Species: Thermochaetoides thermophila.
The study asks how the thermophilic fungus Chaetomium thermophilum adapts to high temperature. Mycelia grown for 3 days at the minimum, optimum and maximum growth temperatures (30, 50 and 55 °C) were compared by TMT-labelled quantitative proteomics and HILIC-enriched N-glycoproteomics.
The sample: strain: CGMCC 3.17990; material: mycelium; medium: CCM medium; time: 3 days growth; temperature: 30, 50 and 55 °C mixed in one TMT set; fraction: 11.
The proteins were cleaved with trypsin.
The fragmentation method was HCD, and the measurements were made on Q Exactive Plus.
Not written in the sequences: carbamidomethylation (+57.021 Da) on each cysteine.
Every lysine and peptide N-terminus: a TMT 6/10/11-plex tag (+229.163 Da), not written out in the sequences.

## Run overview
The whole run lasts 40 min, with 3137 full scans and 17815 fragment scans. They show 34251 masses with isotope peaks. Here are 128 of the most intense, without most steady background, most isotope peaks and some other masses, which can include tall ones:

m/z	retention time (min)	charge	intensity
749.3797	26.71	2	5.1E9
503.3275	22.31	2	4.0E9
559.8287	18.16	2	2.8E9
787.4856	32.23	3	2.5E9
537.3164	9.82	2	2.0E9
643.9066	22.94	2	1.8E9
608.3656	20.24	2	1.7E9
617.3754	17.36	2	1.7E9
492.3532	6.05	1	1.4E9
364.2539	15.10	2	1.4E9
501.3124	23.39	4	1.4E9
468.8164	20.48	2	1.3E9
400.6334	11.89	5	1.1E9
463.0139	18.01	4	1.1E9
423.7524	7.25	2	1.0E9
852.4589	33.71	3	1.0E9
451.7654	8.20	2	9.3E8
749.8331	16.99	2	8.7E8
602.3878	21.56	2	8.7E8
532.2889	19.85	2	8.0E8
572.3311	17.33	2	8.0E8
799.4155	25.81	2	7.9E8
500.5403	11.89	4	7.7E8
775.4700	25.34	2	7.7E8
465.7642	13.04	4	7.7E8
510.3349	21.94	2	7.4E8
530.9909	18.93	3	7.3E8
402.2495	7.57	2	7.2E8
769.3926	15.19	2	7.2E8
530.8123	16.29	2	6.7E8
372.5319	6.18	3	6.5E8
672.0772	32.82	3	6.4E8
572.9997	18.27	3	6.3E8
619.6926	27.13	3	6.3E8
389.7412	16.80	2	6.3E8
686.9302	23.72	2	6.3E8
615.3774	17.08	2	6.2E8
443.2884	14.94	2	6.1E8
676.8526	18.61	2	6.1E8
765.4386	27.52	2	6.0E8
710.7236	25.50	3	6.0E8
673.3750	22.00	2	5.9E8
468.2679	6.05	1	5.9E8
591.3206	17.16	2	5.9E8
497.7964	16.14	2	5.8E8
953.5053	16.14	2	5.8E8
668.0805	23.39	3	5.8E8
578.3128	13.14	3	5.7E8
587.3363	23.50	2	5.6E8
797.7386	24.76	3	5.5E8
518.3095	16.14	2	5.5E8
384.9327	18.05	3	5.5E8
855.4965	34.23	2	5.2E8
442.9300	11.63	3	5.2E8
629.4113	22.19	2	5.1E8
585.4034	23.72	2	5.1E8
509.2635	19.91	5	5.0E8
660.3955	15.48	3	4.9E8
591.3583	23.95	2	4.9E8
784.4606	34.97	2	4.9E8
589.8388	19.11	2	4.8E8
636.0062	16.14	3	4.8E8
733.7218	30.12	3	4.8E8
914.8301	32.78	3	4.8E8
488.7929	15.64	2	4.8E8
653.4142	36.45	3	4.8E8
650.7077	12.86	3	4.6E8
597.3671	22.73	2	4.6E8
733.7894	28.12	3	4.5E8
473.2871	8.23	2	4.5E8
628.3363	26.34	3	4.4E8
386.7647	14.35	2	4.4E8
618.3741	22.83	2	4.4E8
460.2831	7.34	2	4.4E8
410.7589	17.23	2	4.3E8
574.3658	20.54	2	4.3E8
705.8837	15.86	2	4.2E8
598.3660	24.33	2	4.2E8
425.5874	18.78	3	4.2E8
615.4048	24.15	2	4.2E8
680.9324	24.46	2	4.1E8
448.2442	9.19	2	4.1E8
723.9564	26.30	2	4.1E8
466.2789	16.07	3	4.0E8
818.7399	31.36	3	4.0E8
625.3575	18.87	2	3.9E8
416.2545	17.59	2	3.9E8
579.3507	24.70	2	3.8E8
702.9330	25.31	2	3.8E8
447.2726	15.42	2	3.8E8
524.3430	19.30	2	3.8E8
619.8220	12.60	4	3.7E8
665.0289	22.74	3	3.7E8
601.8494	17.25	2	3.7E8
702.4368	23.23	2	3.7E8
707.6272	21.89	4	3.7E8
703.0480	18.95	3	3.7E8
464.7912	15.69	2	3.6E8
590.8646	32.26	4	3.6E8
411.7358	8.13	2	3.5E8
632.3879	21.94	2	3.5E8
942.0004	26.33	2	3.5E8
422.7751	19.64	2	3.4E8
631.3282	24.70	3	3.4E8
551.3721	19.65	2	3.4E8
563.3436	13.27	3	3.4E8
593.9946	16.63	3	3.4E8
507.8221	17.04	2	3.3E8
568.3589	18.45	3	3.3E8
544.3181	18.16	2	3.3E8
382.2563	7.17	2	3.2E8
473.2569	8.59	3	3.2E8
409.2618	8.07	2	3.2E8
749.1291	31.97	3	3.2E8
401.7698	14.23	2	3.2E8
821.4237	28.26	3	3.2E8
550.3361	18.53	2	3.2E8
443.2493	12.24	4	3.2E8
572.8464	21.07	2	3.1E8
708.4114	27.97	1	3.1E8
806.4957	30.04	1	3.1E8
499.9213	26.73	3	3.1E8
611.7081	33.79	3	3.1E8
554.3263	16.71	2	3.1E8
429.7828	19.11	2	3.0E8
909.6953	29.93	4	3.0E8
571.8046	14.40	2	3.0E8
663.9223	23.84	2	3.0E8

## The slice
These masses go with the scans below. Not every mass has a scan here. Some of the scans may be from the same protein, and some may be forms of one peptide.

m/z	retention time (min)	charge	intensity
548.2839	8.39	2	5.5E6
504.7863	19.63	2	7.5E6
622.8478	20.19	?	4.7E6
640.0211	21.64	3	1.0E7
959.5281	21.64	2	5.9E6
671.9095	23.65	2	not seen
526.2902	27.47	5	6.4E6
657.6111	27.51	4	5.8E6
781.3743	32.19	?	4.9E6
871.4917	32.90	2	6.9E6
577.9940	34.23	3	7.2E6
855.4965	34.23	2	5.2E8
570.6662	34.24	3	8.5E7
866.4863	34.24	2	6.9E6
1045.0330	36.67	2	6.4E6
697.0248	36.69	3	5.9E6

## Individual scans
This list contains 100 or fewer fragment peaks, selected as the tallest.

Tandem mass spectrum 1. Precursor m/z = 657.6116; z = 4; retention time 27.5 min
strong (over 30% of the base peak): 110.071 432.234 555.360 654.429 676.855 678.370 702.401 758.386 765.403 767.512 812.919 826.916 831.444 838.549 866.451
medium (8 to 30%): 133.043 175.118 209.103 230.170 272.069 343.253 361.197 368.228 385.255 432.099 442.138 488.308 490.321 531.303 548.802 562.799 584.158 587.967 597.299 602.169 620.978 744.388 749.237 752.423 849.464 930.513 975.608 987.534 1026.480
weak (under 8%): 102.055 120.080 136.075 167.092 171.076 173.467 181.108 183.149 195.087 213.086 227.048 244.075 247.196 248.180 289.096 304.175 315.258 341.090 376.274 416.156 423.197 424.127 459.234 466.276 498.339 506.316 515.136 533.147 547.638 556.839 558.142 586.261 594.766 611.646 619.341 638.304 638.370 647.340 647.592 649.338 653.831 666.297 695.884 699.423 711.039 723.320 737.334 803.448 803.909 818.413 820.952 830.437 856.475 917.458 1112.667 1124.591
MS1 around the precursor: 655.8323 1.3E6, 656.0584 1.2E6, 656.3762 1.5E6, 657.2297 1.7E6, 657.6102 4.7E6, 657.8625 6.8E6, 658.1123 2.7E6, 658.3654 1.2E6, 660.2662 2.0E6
Matched peaks: [(175.118, "y1 +R"), (385.255, "y3 +PL"), (498.339, "y4 +L"), (555.360, "y5 +G"), (654.429, "y6 +V"), (767.512, "y7 +L"), (838.549, "y8 +A"), (975.608, "y9 +H"), (488.308, "y9++"), (1112.667, "y10 +H"), (556.839, "y10++"), (638.370, "y11++ +Y"), (695.884, "y12++ +D"), (752.423, "y13++ +I"), (820.952, "y14++ +H"), (547.638, "y14+++"), (849.464, "y15++ +G"), (343.253, "b1 +I"), (490.321, "b2 +F"), (702.401, "b4 +PD"), (831.444, "b5 +E"), (930.513, "b6 +V"), (987.534, "b7 +G"), (1124.591, "b8 +H"), (562.799, "b8++"), (619.341, "b9++ +I"), (676.855, "b10++ +D"), (758.386, "b11++ +Y"), (826.916, "b12++ +H"), (597.299, "b13+++ +H"), (620.978, "b14+++ +A"), (368.228, "y3-NH3"), (315.258, "a1"), (803.448, "a5"), (167.092, "GH-CO internal"), (181.108, "HA-CO internal"), (195.087, "GH internal"), (209.103, "HA internal"), (213.086, "PD internal"), (416.156, "DYH internal"), (423.197, "EVGH internal"), (102.055, "imm. E"), (110.071, "imm. H"), (120.080, "imm. F"), (136.075, "imm. Y"), (230.170, "intact tag")]
Candidate peptides:
- IFPDEVGHIDYHHALVGLPLR (99%)
From: ER membrane protein complex subunit 1 (CTHT_0014680, G0S1S9, Chaetomium thermophilum)

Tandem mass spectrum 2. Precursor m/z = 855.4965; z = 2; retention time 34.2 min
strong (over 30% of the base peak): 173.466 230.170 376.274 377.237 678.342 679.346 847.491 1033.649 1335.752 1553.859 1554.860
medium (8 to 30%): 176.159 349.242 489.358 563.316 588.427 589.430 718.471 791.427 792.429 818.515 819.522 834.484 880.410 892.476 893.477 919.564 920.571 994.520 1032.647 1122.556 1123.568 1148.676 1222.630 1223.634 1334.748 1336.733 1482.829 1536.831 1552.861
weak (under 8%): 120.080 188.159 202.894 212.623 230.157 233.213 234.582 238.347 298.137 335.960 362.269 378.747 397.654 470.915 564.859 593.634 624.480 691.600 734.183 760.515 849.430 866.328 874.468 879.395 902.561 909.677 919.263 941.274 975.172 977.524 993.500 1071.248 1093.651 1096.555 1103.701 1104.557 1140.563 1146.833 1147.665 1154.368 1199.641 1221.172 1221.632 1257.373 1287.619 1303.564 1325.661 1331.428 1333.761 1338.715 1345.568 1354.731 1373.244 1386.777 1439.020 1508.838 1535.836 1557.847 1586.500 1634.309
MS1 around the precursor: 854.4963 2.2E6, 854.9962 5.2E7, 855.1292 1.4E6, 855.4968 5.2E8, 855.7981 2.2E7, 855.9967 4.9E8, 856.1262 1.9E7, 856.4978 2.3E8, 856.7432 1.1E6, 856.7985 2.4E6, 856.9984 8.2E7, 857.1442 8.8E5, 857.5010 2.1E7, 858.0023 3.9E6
Matched peaks: [(376.274, "y1 +K"), (489.358, "y2 +L"), (588.427, "y3 +V"), (818.515, "y5 +TE"), (919.564, "y6 +T"), (1032.647, "y7 +L"), (1147.665, "y8 +D"), (1333.761, "y9 +W"), (377.237, "b1 +F"), (563.316, "b2 +W"), (678.342, "b3 +D"), (791.427, "b4 +L"), (892.476, "b5 +T"), (1122.556, "b7 +TE"), (1221.632, "b8 +V"), (874.468, "b5-H2O"), (1104.557, "b7-H2O"), (349.242, "a1"), (120.080, "imm. F"), (230.170, "intact tag")]
Candidate peptides:
- FWDLTTEVLK (99%)
From: Putative nitroreductase family protein (CTHT_0068060, G0SGZ0, Chaetomium thermophilum)

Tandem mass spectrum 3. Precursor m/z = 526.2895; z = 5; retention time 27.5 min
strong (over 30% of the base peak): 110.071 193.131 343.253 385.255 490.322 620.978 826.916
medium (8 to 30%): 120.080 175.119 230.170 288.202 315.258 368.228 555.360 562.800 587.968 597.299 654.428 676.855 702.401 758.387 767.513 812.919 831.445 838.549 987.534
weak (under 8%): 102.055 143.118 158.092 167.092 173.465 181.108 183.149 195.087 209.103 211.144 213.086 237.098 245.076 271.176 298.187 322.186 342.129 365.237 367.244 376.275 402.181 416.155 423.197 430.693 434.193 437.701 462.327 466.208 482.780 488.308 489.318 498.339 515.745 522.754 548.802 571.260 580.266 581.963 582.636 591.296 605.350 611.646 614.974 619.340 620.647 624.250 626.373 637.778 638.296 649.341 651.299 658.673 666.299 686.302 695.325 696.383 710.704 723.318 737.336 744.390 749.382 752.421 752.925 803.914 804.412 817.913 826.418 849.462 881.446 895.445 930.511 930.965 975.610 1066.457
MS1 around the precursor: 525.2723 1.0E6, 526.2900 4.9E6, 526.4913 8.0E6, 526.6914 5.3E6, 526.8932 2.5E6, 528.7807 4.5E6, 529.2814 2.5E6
The same neutral mass as scan 1, at another charge and at about the same time. Recurring here: scan 1's y5, y6, y7, y8, y9, y9++, y13++ and y15++.
Matched peaks: [(175.119, "y1 +R"), (288.202, "y2 +L"), (385.255, "y3 +P"), (193.131, "y3++"), (498.339, "y4 +L"), (555.360, "y5 +G"), (654.428, "y6 +V"), (767.513, "y7 +L"), (838.549, "y8 +A"), (975.610, "y9 +H"), (488.308, "y9++"), (752.421, "y13++"), (849.462, "y15++ +GH"), (343.253, "b1 +I"), (490.322, "b2 +F"), (702.401, "b4 +PD"), (831.445, "b5 +E"), (930.511, "b6 +V"), (987.534, "b7 +G"), (562.800, "b8++ +H"), (619.340, "b9++ +I"), (676.855, "b10++ +D"), (758.387, "b11++ +Y"), (826.916, "b12++ +H"), (895.445, "b13++ +H"), (597.299, "b13+++"), (930.965, "b14++ +A"), (620.978, "b14+++"), (658.673, "b15+++ +L"), (710.704, "b17+++ +VG"), (158.092, "y1-NH3"), (271.176, "y2-NH3"), (367.244, "y3-H2O"), (368.228, "y3-NH3"), (749.382, "b11-H2O++"), (817.913, "b12-H2O++"), (315.258, "a1"), (462.327, "a2"), (167.092, "GH-CO internal"), (181.108, "HA-CO internal"), (183.149, "LP-CO internal"), (195.087, "GH internal"), (209.103, "HA internal"), (211.144, "LP internal"), (213.086, "PD internal"), (245.076, "DE internal"), (322.186, "HAL internal"), (342.129, "PDE internal"), (416.155, "DYH internal"), (423.197, "EVGH internal"), (102.055, "imm. E"), (110.071, "imm. H"), (120.080, "imm. F"), (230.170, "intact tag"), (752.925, "y13++ iso1")]
Candidate peptides:
- IFPDEVGHIDYHHALVGLPLR (99%)
From: ER membrane protein complex subunit 1 (CTHT_0014680, G0S1S9, Chaetomium thermophilum)

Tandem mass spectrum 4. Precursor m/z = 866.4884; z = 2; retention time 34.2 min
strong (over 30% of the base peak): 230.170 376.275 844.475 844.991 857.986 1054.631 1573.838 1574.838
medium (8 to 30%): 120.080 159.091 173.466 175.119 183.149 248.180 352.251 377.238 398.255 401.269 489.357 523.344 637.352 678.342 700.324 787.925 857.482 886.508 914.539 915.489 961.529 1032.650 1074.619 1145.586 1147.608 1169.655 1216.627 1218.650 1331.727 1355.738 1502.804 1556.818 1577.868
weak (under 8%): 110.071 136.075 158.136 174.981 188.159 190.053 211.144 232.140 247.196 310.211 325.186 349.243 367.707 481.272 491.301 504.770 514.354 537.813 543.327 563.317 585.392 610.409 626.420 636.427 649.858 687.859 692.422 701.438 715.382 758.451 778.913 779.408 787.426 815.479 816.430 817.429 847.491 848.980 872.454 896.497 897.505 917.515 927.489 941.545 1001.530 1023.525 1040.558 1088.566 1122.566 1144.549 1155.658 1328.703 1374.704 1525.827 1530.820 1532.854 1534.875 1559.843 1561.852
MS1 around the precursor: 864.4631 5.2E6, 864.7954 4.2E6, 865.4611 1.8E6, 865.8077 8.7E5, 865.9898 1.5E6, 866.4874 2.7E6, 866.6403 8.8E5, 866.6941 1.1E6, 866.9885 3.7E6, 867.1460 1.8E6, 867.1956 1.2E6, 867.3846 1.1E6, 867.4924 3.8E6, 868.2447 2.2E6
Compared with scan 2, the neutral mass is about 21.98 Da heavier. The peaks in common include scan 2's b1, b2, b3, y1 and y2. Moved by the same mass: that scan's b7 to 1144.549, y6 to 941.545, y7 to 1054.631, y8 to 1169.655, y9 to 1355.738.
Matched peaks: [(376.275, "y1 +K"), (489.357, "y2 +L"), (941.545, "y6"), (1054.631, "y7 +L"), (1169.655, "y8 +D"), (1355.738, "y9 +W"), (377.238, "b1 +F"), (563.317, "b2 +W"), (678.342, "b3 +D"), (1144.549, "b7"), (349.243, "a1"), (857.482, "prec-H2O++"), (120.080, "imm. F"), (159.091, "imm. W"), (230.170, "intact tag"), (857.986, "prec-H2O++ iso1")]
Candidate peptides:
- FWDLTTEVLK, carrying a sodium ion in place of a proton (+21.982 Da) at an undetermined site (90%)
From: Putative nitroreductase family protein (CTHT_0068060, G0SGZ0, Chaetomium thermophilum)

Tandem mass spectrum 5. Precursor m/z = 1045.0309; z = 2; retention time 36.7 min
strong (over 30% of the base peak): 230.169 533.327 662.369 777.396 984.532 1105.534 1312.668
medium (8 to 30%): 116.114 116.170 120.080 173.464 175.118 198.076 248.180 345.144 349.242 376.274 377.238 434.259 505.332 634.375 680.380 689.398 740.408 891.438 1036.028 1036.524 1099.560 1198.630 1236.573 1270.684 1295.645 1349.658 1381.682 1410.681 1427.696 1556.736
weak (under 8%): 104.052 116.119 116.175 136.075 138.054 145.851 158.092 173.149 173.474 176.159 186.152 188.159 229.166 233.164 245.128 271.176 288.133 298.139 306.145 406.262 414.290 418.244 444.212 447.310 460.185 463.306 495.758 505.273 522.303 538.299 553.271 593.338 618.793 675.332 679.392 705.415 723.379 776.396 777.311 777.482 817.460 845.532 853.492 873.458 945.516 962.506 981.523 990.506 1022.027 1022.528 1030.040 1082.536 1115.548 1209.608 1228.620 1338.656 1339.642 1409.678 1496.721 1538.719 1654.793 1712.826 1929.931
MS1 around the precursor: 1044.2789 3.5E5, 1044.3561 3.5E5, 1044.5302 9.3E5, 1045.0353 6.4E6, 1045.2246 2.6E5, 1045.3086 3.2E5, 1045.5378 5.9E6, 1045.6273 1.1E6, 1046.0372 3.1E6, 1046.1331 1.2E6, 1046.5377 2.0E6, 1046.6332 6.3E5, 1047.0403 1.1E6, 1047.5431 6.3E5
Matched peaks: [(175.118, "y1 +R"), (522.303, "y4 +SFI"), (593.338, "y5 +A"), (740.408, "y6 +F"), (853.492, "y7 +I"), (984.532, "y8 +M"), (1099.560, "y9 +D"), (1198.630, "y10 +V"), (1312.668, "y11 +N"), (1427.696, "y12 +N(+0.98)"), (1556.736, "y13 +E"), (1712.826, "y15 +GV"), (377.238, "b1 +F"), (434.259, "b2 +G"), (533.327, "b3 +V"), (662.369, "b4 +E"), (777.396, "b5 +N(+0.98)"), (891.438, "b6 +N"), (990.506, "b7 +V"), (1105.534, "b8 +D"), (1236.573, "b9 +M"), (1349.658, "b10 +I"), (1496.721, "b11 +F"), (1654.793, "b13 +AS"), (158.092, "y1-NH3"), (271.176, "y2-NH3"), (418.244, "y3-NH3"), (505.273, "y4-NH3"), (723.379, "y6-NH3"), (1082.536, "y9-NH3"), (1295.645, "y11-NH3"), (1409.678, "y12-H2O"), (1538.719, "y13-H2O"), (349.242, "a1"), (406.262, "a2"), (505.332, "a3"), (634.375, "a4"), (962.506, "a7"), (1036.028, "prec-H2O++"), (1036.524, "prec-NH3++"), (288.133, "FAS-H2O internal"), (306.145, "FAS internal"), (460.185, "NVDM internal"), (104.052, "imm. M"), (120.080, "imm. F"), (230.169, "intact tag"), (1410.681, "y12-H2O iso1")]
Candidate peptides:
- FGVEN(+0.98)NVDMIFASFIR (99%)
From: Pyruvate kinase (CTHT_0017880, G0S2N6, Chaetomium thermophilum)

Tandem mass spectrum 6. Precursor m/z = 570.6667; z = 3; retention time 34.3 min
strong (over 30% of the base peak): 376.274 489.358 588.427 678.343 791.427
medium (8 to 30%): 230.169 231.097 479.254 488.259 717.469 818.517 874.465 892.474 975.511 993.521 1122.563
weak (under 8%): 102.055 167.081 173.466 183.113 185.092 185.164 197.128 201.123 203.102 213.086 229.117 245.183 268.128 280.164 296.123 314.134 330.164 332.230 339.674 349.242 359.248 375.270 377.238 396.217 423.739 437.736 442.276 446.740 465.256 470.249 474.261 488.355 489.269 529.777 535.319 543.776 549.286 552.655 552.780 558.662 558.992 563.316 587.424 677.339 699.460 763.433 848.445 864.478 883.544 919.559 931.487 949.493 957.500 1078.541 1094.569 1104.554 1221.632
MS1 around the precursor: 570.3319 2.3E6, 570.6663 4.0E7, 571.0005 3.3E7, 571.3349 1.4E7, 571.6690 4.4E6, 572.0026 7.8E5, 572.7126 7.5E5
Same neutral mass as scan 2, at another charge and at about the same time. The peaks in common include that scan's b5, b7, b8, y1, y2, y3, y5 and y6.
Matched peaks: [(376.274, "y1 +K"), (489.358, "y2 +L"), (245.183, "y2++"), (588.427, "y3 +V"), (717.469, "y4 +E"), (818.517, "y5 +T"), (919.559, "y6 +T"), (377.238, "b1 +F"), (563.316, "b2 +W"), (678.343, "b3 +D"), (791.427, "b4 +L"), (892.474, "b5 +T"), (993.521, "b6 +T"), (1122.563, "b7 +E"), (1221.632, "b8 +V"), (359.248, "y1-NH3"), (699.460, "y4-H2O"), (874.465, "b5-H2O"), (975.511, "b6-H2O"), (1104.554, "b7-H2O"), (349.242, "a1"), (535.319, "a2"), (763.433, "a4"), (864.478, "a5"), (1094.569, "a7"), (185.092, "TT-H2O internal"), (201.123, "DL-CO internal"), (203.102, "TT internal"), (213.086, "TE-H2O internal"), (229.117, "DL internal"), (231.097, "TE internal"), (330.164, "DLT internal"), (102.055, "imm. E"), (230.169, "intact tag")]
Candidate peptides:
- FWDLTTEVLK (99%)
From: Putative nitroreductase family protein (CTHT_0068060, G0SGZ0, Chaetomium thermophilum)

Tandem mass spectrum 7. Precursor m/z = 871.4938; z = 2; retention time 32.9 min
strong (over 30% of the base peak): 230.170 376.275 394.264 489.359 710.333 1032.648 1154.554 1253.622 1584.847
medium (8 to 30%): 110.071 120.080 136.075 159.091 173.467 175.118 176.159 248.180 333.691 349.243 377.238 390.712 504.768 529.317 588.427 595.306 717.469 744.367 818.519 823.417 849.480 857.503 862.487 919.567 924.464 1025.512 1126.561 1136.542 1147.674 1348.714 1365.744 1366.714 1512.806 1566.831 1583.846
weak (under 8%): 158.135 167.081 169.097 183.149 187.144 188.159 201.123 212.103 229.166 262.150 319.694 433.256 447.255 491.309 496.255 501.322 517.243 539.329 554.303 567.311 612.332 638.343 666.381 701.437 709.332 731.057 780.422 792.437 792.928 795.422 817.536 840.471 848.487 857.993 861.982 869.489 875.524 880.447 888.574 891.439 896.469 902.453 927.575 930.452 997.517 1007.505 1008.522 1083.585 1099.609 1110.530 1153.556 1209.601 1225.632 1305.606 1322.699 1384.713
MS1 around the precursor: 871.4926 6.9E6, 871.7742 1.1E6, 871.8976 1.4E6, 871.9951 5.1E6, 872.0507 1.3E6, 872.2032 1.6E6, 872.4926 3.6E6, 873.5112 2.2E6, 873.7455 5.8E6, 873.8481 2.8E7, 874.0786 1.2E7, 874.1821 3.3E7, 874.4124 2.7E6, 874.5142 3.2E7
Against scan 2, this peptide measures about 31.99 Da heavier. The peaks in common include scan 2's b1, y1, y2, y3, y5, y6, y7 and y8. Shifted by that mass: that scan's b2 to 595.306, b3 to 710.333, b4 to 823.417, b5 to 924.464, b7 to 1154.554.
Matched peaks: [(376.275, "y1 +K"), (489.359, "y2 +L"), (588.427, "y3 +V"), (717.469, "y4 +E"), (818.519, "y5 +T"), (919.567, "y6 +T"), (1032.648, "y7 +L"), (1147.674, "y8 +D"), (1365.744, "y9 +W(+31.99)"), (377.238, "b1 +F"), (595.306, "b2 +W(+31.99)"), (710.333, "b3 +D"), (823.417, "b4 +L"), (924.464, "b5 +T"), (1025.512, "b6 +T"), (1154.554, "b7 +E"), (1253.622, "b8 +V"), (1366.714, "b9 +L"), (1007.505, "b6-H2O"), (1136.542, "b7-H2O"), (349.243, "a1"), (567.311, "a2"), (795.422, "a4"), (896.469, "a5"), (997.517, "a6"), (1126.561, "a7"), (1225.632, "a8"), (862.487, "prec-H2O++"), (120.080, "imm. F"), (159.091, "imm. W"), (230.170, "intact tag")]
Candidate peptides:
- FW(+31.99)DLTTEVLK (90%)
From: Putative nitroreductase family protein (CTHT_0068060, G0SGZ0, Chaetomium thermophilum)

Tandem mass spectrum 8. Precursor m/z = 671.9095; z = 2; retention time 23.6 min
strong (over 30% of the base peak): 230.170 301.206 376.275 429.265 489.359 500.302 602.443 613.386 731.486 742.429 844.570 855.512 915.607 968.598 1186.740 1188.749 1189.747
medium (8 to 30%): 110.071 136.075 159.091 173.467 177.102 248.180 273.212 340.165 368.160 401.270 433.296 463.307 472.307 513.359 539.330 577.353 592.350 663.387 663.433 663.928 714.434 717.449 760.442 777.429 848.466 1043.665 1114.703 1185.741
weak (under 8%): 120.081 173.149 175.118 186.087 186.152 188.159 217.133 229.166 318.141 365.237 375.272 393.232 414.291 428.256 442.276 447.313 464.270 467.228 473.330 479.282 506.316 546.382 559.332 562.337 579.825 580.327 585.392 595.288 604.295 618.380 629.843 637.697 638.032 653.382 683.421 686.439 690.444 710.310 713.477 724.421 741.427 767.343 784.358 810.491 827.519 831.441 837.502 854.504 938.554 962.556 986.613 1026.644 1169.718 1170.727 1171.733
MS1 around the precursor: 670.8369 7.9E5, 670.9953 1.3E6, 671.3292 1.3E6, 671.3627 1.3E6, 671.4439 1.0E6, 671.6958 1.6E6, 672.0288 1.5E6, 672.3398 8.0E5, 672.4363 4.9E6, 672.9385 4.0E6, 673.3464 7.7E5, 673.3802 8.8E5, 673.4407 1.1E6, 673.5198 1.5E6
Matched peaks: [(376.275, "y1 +K"), (539.330, "y2 +Y"), (653.382, "y3 +N"), (724.421, "y4 +A"), (837.502, "y5 +I"), (393.232, "b1 +Y"), (506.316, "b2 +L"), (690.444, "b4 +IA"), (365.237, "a1"), (663.387, "prec-NH3++"), (136.075, "imm. Y"), (230.170, "intact tag")]
Candidate peptides:
- YLIANYK (90%)
From: Protein arginine methyltransferase NDUFAF7 (CTHT_0060880, G0SF57, Chaetomium thermophilum)

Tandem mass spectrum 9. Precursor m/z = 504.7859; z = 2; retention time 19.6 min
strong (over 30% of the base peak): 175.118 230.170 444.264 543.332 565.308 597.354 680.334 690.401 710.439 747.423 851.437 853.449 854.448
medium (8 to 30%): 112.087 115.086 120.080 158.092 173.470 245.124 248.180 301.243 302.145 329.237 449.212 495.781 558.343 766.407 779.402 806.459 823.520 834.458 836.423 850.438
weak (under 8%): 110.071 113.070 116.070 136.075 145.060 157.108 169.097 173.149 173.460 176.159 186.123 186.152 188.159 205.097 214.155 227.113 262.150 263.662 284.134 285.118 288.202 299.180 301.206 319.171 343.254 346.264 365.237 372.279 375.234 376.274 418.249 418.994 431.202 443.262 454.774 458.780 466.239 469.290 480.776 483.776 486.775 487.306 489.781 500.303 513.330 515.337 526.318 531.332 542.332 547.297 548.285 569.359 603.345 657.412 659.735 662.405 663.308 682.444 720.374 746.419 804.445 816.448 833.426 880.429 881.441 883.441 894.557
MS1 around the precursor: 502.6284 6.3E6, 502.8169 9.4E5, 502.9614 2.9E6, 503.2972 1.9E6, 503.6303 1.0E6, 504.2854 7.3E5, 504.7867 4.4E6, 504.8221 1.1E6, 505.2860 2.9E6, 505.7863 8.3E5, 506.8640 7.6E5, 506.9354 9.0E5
Matched peaks: [(175.118, "y1 +R"), (262.150, "y2 +S"), (319.171, "y3 +G"), (466.239, "y4 +F"), (565.308, "y5 +V"), (680.334, "y6 +D"), (329.237, "b1 +V"), (444.264, "b2 +D"), (543.332, "b3 +V"), (690.401, "b4 +F"), (747.423, "b5 +G"), (834.458, "b6 +S"), (157.108, "y1-H2O"), (158.092, "y1-NH3"), (245.124, "y2-NH3"), (302.145, "y3-NH3"), (449.212, "y4-NH3"), (547.297, "y5-H2O"), (548.285, "y5-NH3"), (663.308, "y6-NH3"), (816.448, "b6-H2O"), (301.243, "a1"), (515.337, "a3"), (662.405, "a4"), (806.459, "a6"), (495.781, "prec-H2O++"), (145.060, "GS internal"), (205.097, "FG internal"), (112.087, "imm. R-NH3"), (120.080, "imm. F"), (230.170, "intact tag")]
Candidate peptides:
- VDVFGSR (99%)
From: ER membrane protein complex subunit 1 (CTHT_0014680, G0S1S9, Chaetomium thermophilum)

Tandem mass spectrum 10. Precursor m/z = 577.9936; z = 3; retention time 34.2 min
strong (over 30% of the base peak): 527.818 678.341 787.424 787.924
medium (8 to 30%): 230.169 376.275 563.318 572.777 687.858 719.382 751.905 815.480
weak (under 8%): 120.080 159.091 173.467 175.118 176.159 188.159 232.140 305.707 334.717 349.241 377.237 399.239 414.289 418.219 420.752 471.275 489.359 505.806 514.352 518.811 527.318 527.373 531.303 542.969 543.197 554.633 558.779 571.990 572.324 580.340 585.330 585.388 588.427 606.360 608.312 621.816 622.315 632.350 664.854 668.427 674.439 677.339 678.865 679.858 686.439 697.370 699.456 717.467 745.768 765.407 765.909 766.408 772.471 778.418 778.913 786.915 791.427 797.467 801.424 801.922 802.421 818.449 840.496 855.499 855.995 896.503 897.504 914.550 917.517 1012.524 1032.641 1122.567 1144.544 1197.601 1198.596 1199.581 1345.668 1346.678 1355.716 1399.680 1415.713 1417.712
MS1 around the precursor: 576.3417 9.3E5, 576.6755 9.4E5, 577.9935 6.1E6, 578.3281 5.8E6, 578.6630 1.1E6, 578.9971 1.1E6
Same neutral mass as scan 4, at another charge and at about the same time. The peaks in common include scan 4's b1, b2, b3, b7, y1 and y2.
Matched peaks: [(376.275, "y1 +K"), (489.359, "y2 +L"), (588.427, "y3 +V"), (840.496, "y5 +TE(+21.98)"), (420.752, "y5++"), (471.275, "y6++ +T"), (527.818, "y7++ +L"), (585.330, "y8++ +D"), (377.237, "b1 +F"), (563.318, "b2 +W"), (678.341, "b3 +D"), (791.427, "b4 +L"), (1144.544, "b7 +TTE(+21.98)"), (518.811, "y7-H2O++"), (349.241, "a1"), (571.990, "prec-H2O+++"), (120.080, "imm. F"), (159.091, "imm. W"), (230.169, "intact tag"), (572.324, "prec-H2O+++ iso1")]
Candidate peptides:
- FWDLTTEVLK with a sodium ion in place of a proton (+21.982 Da); the site is not settled (90%)
From: Putative nitroreductase family protein (CTHT_0068060, G0SGZ0, Chaetomium thermophilum)

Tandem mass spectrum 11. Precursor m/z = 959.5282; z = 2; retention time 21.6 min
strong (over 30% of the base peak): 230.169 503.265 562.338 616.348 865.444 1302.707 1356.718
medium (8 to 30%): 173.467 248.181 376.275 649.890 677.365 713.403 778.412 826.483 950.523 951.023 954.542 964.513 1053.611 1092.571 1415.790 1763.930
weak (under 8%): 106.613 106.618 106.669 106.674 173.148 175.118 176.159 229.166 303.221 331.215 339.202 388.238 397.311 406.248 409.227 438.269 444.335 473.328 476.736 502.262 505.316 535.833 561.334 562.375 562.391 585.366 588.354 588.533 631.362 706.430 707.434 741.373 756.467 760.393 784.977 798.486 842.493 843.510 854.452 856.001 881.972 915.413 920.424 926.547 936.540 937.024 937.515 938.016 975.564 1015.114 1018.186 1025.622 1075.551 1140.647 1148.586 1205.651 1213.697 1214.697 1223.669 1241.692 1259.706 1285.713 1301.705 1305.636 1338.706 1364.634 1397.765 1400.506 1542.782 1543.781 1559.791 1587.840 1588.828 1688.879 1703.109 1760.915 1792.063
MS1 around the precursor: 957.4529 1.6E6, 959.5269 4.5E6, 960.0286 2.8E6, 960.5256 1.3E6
Matched peaks: [(376.275, "y1 +K"), (505.316, "y2 +E"), (562.338, "y3 +G"), (677.365, "y4 +N(+0.98)"), (778.412, "y5 +T"), (865.444, "y6 +S"), (964.513, "y7 +V"), (1092.571, "y8 +Q"), (1205.651, "y9 +L"), (1302.707, "y10 +P"), (1415.790, "y11 +L"), (1587.840, "y13 +GD"), (331.215, "b1 +T"), (388.238, "b2 +G"), (503.265, "b3 +D"), (616.348, "b4 +L"), (713.403, "b5 +P"), (826.483, "b6 +L"), (954.542, "b7 +Q"), (1053.611, "b8 +V"), (1140.647, "b9 +S"), (1241.692, "b10 +T"), (1356.718, "b11 +N(+0.98)"), (1542.782, "b13 +GE"), (1075.551, "y8-NH3"), (936.540, "b7-H2O"), (937.515, "b7-NH3"), (1223.669, "b10-H2O"), (1338.706, "b11-H2O"), (303.221, "a1"), (588.354, "a4"), (798.486, "a6"), (926.547, "a7"), (1025.622, "a8"), (1213.697, "a10"), (950.523, "prec-H2O++"), (951.023, "prec-NH3++"), (339.202, "PLQ internal"), (438.269, "PLQV internal"), (230.169, "intact tag"), (1214.697, "a10 iso1"), (1543.781, "b13 iso1")]
Candidate peptides:
- TGDLPLQVSTN(+0.98)GEK (99%)
From: ER membrane protein complex subunit 1 (CTHT_0014680, G0S1S9, Chaetomium thermophilum)

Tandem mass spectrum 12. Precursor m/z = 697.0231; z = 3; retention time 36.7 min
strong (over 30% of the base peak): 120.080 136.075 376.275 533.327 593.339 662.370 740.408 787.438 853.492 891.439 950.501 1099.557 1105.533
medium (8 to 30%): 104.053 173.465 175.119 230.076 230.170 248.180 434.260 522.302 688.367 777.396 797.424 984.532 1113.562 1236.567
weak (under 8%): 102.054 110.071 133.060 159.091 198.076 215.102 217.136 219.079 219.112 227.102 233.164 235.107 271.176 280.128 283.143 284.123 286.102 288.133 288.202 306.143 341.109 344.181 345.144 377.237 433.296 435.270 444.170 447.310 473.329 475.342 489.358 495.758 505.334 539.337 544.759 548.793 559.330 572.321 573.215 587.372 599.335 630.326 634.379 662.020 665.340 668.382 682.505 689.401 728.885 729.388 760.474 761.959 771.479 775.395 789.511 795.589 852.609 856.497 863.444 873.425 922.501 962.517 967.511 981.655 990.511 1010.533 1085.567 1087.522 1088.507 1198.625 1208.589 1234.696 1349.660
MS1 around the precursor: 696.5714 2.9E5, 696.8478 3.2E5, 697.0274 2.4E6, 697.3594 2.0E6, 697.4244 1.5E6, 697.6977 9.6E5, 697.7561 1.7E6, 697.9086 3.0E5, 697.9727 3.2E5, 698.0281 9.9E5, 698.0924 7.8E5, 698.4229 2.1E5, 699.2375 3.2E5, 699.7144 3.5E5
The same neutral mass as scan 5, in a different charge state and at about the same time. Recurring here: that scan's y1, y4, y5, y6, y7, y8, y9 and y10.
Matched peaks: [(175.119, "y1 +R"), (288.202, "y2 +I"), (435.270, "y3 +F"), (522.302, "y4 +S"), (593.339, "y5 +A"), (740.408, "y6 +F"), (853.492, "y7 +I"), (984.532, "y8 +M"), (1099.557, "y9 +D"), (1198.625, "y10 +V"), (377.237, "b1 +F"), (434.260, "b2 +G"), (533.327, "b3 +V"), (662.370, "b4 +E"), (777.396, "b5 +N(+0.98)"), (891.439, "b6 +N"), (990.511, "b7 +V"), (1105.533, "b8 +D"), (1236.567, "b9 +M"), (1349.660, "b10 +I"), (271.176, "y2-NH3"), (967.511, "y8-NH3"), (873.425, "b6-H2O"), (1087.522, "b8-H2O"), (1088.507, "b8-NH3"), (505.334, "a3"), (634.379, "a4"), (863.444, "a6"), (962.517, "a7"), (215.102, "VD internal"), (219.112, "FA internal"), (230.076, "N(+0.98)N internal"), (235.107, "SF internal"), (288.133, "FAS-H2O internal"), (306.143, "FAS internal"), (444.170, "N(+0.98)NVD internal"), (102.054, "imm. E"), (104.053, "imm. M"), (120.080, "imm. F"), (230.170, "intact tag")]
Candidate peptides:
- FGVEN(+0.98)NVDMIFASFIR (98%)
From: Pyruvate kinase (CTHT_0017880, G0S2N6, Chaetomium thermophilum)

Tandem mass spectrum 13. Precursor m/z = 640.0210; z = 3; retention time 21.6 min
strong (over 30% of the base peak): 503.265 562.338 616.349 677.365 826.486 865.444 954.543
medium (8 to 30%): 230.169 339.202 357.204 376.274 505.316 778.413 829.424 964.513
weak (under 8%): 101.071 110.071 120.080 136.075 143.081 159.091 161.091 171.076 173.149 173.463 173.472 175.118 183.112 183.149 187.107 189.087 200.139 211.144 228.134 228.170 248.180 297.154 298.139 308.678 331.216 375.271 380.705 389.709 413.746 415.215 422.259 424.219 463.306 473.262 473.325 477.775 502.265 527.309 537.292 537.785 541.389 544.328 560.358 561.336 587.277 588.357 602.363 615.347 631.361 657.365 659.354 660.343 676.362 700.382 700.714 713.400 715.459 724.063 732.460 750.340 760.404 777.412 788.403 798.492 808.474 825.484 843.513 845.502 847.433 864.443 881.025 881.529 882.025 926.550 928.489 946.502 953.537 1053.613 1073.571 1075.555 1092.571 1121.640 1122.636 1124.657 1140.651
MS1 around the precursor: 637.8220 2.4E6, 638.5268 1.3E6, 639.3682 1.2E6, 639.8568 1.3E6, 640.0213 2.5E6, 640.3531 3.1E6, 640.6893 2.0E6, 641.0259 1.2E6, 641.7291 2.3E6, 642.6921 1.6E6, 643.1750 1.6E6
The same neutral mass as scan 11, in a different charge state and at about the same time. Recurring here: that scan's y1, y2, y3, y4, y5, y6, y7 and y8.
Matched peaks: [(376.274, "y1 +K"), (505.316, "y2 +E"), (562.338, "y3 +G"), (677.365, "y4 +N(+0.98)"), (778.413, "y5 +T"), (389.709, "y5++"), (865.444, "y6 +S"), (964.513, "y7 +V"), (1092.571, "y8 +Q"), (331.216, "b1 +T"), (503.265, "b3 +GD"), (616.349, "b4 +L"), (713.400, "b5 +P"), (826.486, "b6 +L"), (954.543, "b7 +Q"), (1053.613, "b8 +V"), (1140.651, "b9 +S"), (544.328, "y3-H2O"), (659.354, "y4-H2O"), (660.343, "y4-NH3"), (760.404, "y5-H2O"), (380.705, "y5-H2O++"), (847.433, "y6-H2O"), (424.219, "y6-H2O++"), (946.502, "y7-H2O"), (537.785, "y8-H2O++"), (808.474, "b6-H2O"), (1122.636, "b9-H2O"), (588.357, "a4"), (798.492, "a6"), (926.550, "a7"), (161.091, "ST-CO internal"), (171.076, "ST-H2O internal"), (183.149, "LP-CO internal"), (187.107, "VS internal"), (189.087, "ST internal"), (200.139, "QV-CO internal"), (211.144, "LP internal"), (228.134, "QV internal"), (339.202, "PLQ internal"), (101.071, "imm. Q"), (230.169, "intact tag")]
Candidate peptides:
- TGDLPLQVSTN(+0.98)GEK (99%)
From: ER membrane protein complex subunit 1 (CTHT_0014680, G0S1S9, Chaetomium thermophilum)

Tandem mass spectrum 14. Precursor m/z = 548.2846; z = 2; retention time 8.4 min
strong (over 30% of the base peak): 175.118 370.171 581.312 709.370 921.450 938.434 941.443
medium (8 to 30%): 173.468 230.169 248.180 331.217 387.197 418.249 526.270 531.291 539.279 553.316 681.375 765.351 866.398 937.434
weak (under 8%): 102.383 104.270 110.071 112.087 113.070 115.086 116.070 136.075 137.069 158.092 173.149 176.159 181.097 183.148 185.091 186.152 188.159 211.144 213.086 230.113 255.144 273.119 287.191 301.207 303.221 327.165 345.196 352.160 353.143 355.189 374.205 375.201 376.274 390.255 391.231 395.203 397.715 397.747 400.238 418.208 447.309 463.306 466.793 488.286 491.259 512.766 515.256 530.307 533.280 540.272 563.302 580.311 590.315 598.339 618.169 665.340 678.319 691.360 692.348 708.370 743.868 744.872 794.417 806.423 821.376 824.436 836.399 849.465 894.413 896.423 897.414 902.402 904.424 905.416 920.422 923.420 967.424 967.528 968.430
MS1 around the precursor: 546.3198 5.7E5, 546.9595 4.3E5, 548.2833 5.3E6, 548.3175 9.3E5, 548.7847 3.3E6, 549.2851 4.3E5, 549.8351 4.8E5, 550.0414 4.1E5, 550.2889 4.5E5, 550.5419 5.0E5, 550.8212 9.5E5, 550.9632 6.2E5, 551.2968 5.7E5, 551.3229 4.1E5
Matched peaks: [(175.118, "y1 +R"), (387.197, "y3 +PD"), (515.256, "y4 +Q"), (678.319, "y5 +Y"), (765.351, "y6 +S"), (331.217, "b1 +T"), (418.249, "b2 +S"), (581.312, "b3 +Y"), (709.370, "b4 +Q"), (806.423, "b5 +P"), (921.450, "b6 +D"), (158.092, "y1-NH3"), (273.119, "y2-NH3"), (370.171, "y3-NH3"), (400.238, "b2-H2O"), (563.302, "b3-H2O"), (691.360, "b4-H2O"), (692.348, "b4-NH3"), (904.424, "b6-NH3"), (303.221, "a1"), (390.255, "a2"), (553.316, "a3"), (681.375, "a4"), (539.279, "prec-H2O++"), (185.091, "PD-CO internal"), (213.086, "PD internal"), (112.087, "imm. R-NH3"), (136.075, "imm. Y"), (230.169, "intact tag")]
Candidate peptides:
- TSYQPDR (99%)
From: Pyruvate kinase (CTHT_0017880, G0S2N6, Chaetomium thermophilum)

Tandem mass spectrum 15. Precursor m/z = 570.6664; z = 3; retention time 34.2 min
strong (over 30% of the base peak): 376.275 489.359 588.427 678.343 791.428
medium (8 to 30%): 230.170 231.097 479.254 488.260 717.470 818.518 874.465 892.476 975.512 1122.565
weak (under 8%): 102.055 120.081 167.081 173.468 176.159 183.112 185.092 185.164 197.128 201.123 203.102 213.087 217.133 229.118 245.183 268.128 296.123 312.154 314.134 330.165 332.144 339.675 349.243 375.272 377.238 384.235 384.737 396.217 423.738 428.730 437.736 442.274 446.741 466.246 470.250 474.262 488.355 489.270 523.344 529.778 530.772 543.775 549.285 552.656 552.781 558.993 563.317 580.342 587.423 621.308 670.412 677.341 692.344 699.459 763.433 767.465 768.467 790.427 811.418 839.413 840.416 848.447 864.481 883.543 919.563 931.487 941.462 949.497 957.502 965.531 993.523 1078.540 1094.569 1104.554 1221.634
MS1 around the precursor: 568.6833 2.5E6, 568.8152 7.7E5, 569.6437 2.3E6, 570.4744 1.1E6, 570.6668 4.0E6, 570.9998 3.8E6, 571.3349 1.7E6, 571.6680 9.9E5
Same precursor as scan 6 and at about the same time. Recurring here: scan 6's b8, y1, y2, y2++, y3, y4, y5 and y6.
Matched peaks: [(376.275, "y1 +K"), (489.359, "y2 +L"), (245.183, "y2++"), (588.427, "y3 +V"), (717.470, "y4 +E"), (818.518, "y5 +T"), (919.563, "y6 +T"), (377.238, "b1 +F"), (563.317, "b2 +W"), (678.343, "b3 +D"), (791.428, "b4 +L"), (892.476, "b5 +T"), (993.523, "b6 +T"), (1122.565, "b7 +E"), (1221.634, "b8 +V"), (699.459, "y4-H2O"), (874.465, "b5-H2O"), (975.512, "b6-H2O"), (1104.554, "b7-H2O"), (349.243, "a1"), (763.433, "a4"), (864.481, "a5"), (965.531, "a6"), (1094.569, "a7"), (185.092, "TT-H2O internal"), (201.123, "DL-CO internal"), (203.102, "TT internal"), (213.087, "TE-H2O internal"), (229.118, "DL internal"), (231.097, "TE internal"), (312.154, "DLT-H2O internal"), (314.134, "TTE-H2O internal"), (330.165, "DLT internal"), (332.144, "TTE internal"), (102.055, "imm. E"), (120.081, "imm. F"), (230.170, "intact tag")]
Candidate peptides:
- FWDLTTEVLK (99%)
From: Putative nitroreductase family protein (CTHT_0068060, G0SGZ0, Chaetomium thermophilum)

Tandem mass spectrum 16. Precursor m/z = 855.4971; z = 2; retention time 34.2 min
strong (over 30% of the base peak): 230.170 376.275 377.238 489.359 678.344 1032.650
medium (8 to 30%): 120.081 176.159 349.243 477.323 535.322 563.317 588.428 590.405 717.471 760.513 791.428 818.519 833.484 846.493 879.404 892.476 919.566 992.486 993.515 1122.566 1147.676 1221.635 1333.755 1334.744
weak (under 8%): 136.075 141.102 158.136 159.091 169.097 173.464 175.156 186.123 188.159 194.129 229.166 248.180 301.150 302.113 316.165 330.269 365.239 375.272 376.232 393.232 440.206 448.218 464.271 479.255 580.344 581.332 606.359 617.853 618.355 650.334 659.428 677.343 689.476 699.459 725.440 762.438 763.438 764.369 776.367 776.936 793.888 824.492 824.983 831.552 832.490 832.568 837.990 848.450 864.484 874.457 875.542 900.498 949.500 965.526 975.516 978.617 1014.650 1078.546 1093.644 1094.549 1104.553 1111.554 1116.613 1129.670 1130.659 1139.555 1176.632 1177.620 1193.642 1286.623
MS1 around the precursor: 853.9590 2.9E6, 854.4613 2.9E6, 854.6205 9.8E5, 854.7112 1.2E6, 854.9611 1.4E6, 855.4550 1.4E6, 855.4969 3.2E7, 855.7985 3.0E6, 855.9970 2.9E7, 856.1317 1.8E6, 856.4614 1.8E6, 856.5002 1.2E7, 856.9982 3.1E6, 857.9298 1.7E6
The same precursor as scan 2 and at about the same time. The peaks in common include that scan's y1, y2, y3, y5, y6, y7, y8 and y9.
Matched peaks: [(376.275, "y1 +K"), (489.359, "y2 +L"), (588.428, "y3 +V"), (717.471, "y4 +E"), (818.519, "y5 +T"), (919.566, "y6 +T"), (1032.650, "y7 +L"), (1147.676, "y8 +D"), (1333.755, "y9 +W"), (377.238, "b1 +F"), (563.317, "b2 +W"), (678.344, "b3 +D"), (791.428, "b4 +L"), (892.476, "b5 +T"), (993.515, "b6 +T"), (1122.566, "b7 +E"), (1221.635, "b8 +V"), (699.459, "y4-H2O"), (1129.670, "y8-H2O"), (1130.659, "y8-NH3"), (874.457, "b5-H2O"), (975.516, "b6-H2O"), (1104.553, "b7-H2O"), (349.243, "a1"), (535.322, "a2"), (763.438, "a4"), (864.484, "a5"), (965.526, "a6"), (1193.642, "a8"), (846.493, "prec-H2O++"), (302.113, "WD internal"), (120.081, "imm. F"), (159.091, "imm. W"), (230.170, "intact tag")]
Candidate peptides:
- FWDLTTEVLK (99%)
From: Putative nitroreductase family protein (CTHT_0068060, G0SGZ0, Chaetomium thermophilum)

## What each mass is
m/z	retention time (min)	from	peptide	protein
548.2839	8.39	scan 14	TSYQPDR	Pyruvate kinase (G0S2N6)
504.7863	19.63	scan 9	VDVFGSR	ER membrane protein complex subunit 1 (G0S1S9)
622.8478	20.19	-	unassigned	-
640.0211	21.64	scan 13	TGDLPLQVSTN(+0.98)GEK	ER membrane protein complex subunit 1 (G0S1S9)
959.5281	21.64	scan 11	TGDLPLQVSTN(+0.98)GEK	ER membrane protein complex subunit 1 (G0S1S9)
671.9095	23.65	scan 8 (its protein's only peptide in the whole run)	YLIANYK	Protein arginine methyltransferase NDUFAF7 (G0SF57) (rests on one peptide)
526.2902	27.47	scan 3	IFPDEVGHIDYHHALVGLPLR	ER membrane protein complex subunit 1 (G0S1S9)
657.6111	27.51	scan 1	IFPDEVGHIDYHHALVGLPLR	ER membrane protein complex subunit 1 (G0S1S9)
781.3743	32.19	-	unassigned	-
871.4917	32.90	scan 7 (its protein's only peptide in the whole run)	FW(+31.99)DLTTEVLK	Putative nitroreductase family protein (G0SGZ0) (rests on one peptide)
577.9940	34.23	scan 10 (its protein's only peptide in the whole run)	FWDLTTEVLK with a sodium ion in place of a proton (+21.982 Da) (unlocalised)	Putative nitroreductase family protein (G0SGZ0) (rests on one peptide)
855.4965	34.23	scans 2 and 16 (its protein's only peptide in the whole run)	FWDLTTEVLK	Putative nitroreductase family protein (G0SGZ0) (rests on one peptide)
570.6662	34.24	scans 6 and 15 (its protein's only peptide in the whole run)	FWDLTTEVLK	Putative nitroreductase family protein (G0SGZ0) (rests on one peptide)
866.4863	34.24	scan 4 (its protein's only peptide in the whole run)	FWDLTTEVLK plus a sodium ion in place of a proton (+21.982 Da), site not determined	Putative nitroreductase family protein (G0SGZ0) (rests on one peptide)
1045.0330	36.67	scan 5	FGVEN(+0.98)NVDMIFASFIR	Pyruvate kinase (G0S2N6)
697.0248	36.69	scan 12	FGVEN(+0.98)NVDMIFASFIR	Pyruvate kinase (G0S2N6)

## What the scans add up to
- Scans 1, 3, 9, 11 and 13: 3 peptides of ER membrane protein complex subunit 1 (CTHT_0014680, G0S1S9, Chaetomium thermophilum). These scans cover residues 572-592, 750-763 and 1511-1517 of its 1567 residues.
- Scans 5, 12 and 14: 2 peptides of Pyruvate kinase (CTHT_0017880, G0S2N6, Chaetomium thermophilum). These scans cover residues 23-29 and 214-229 of its 528 residues.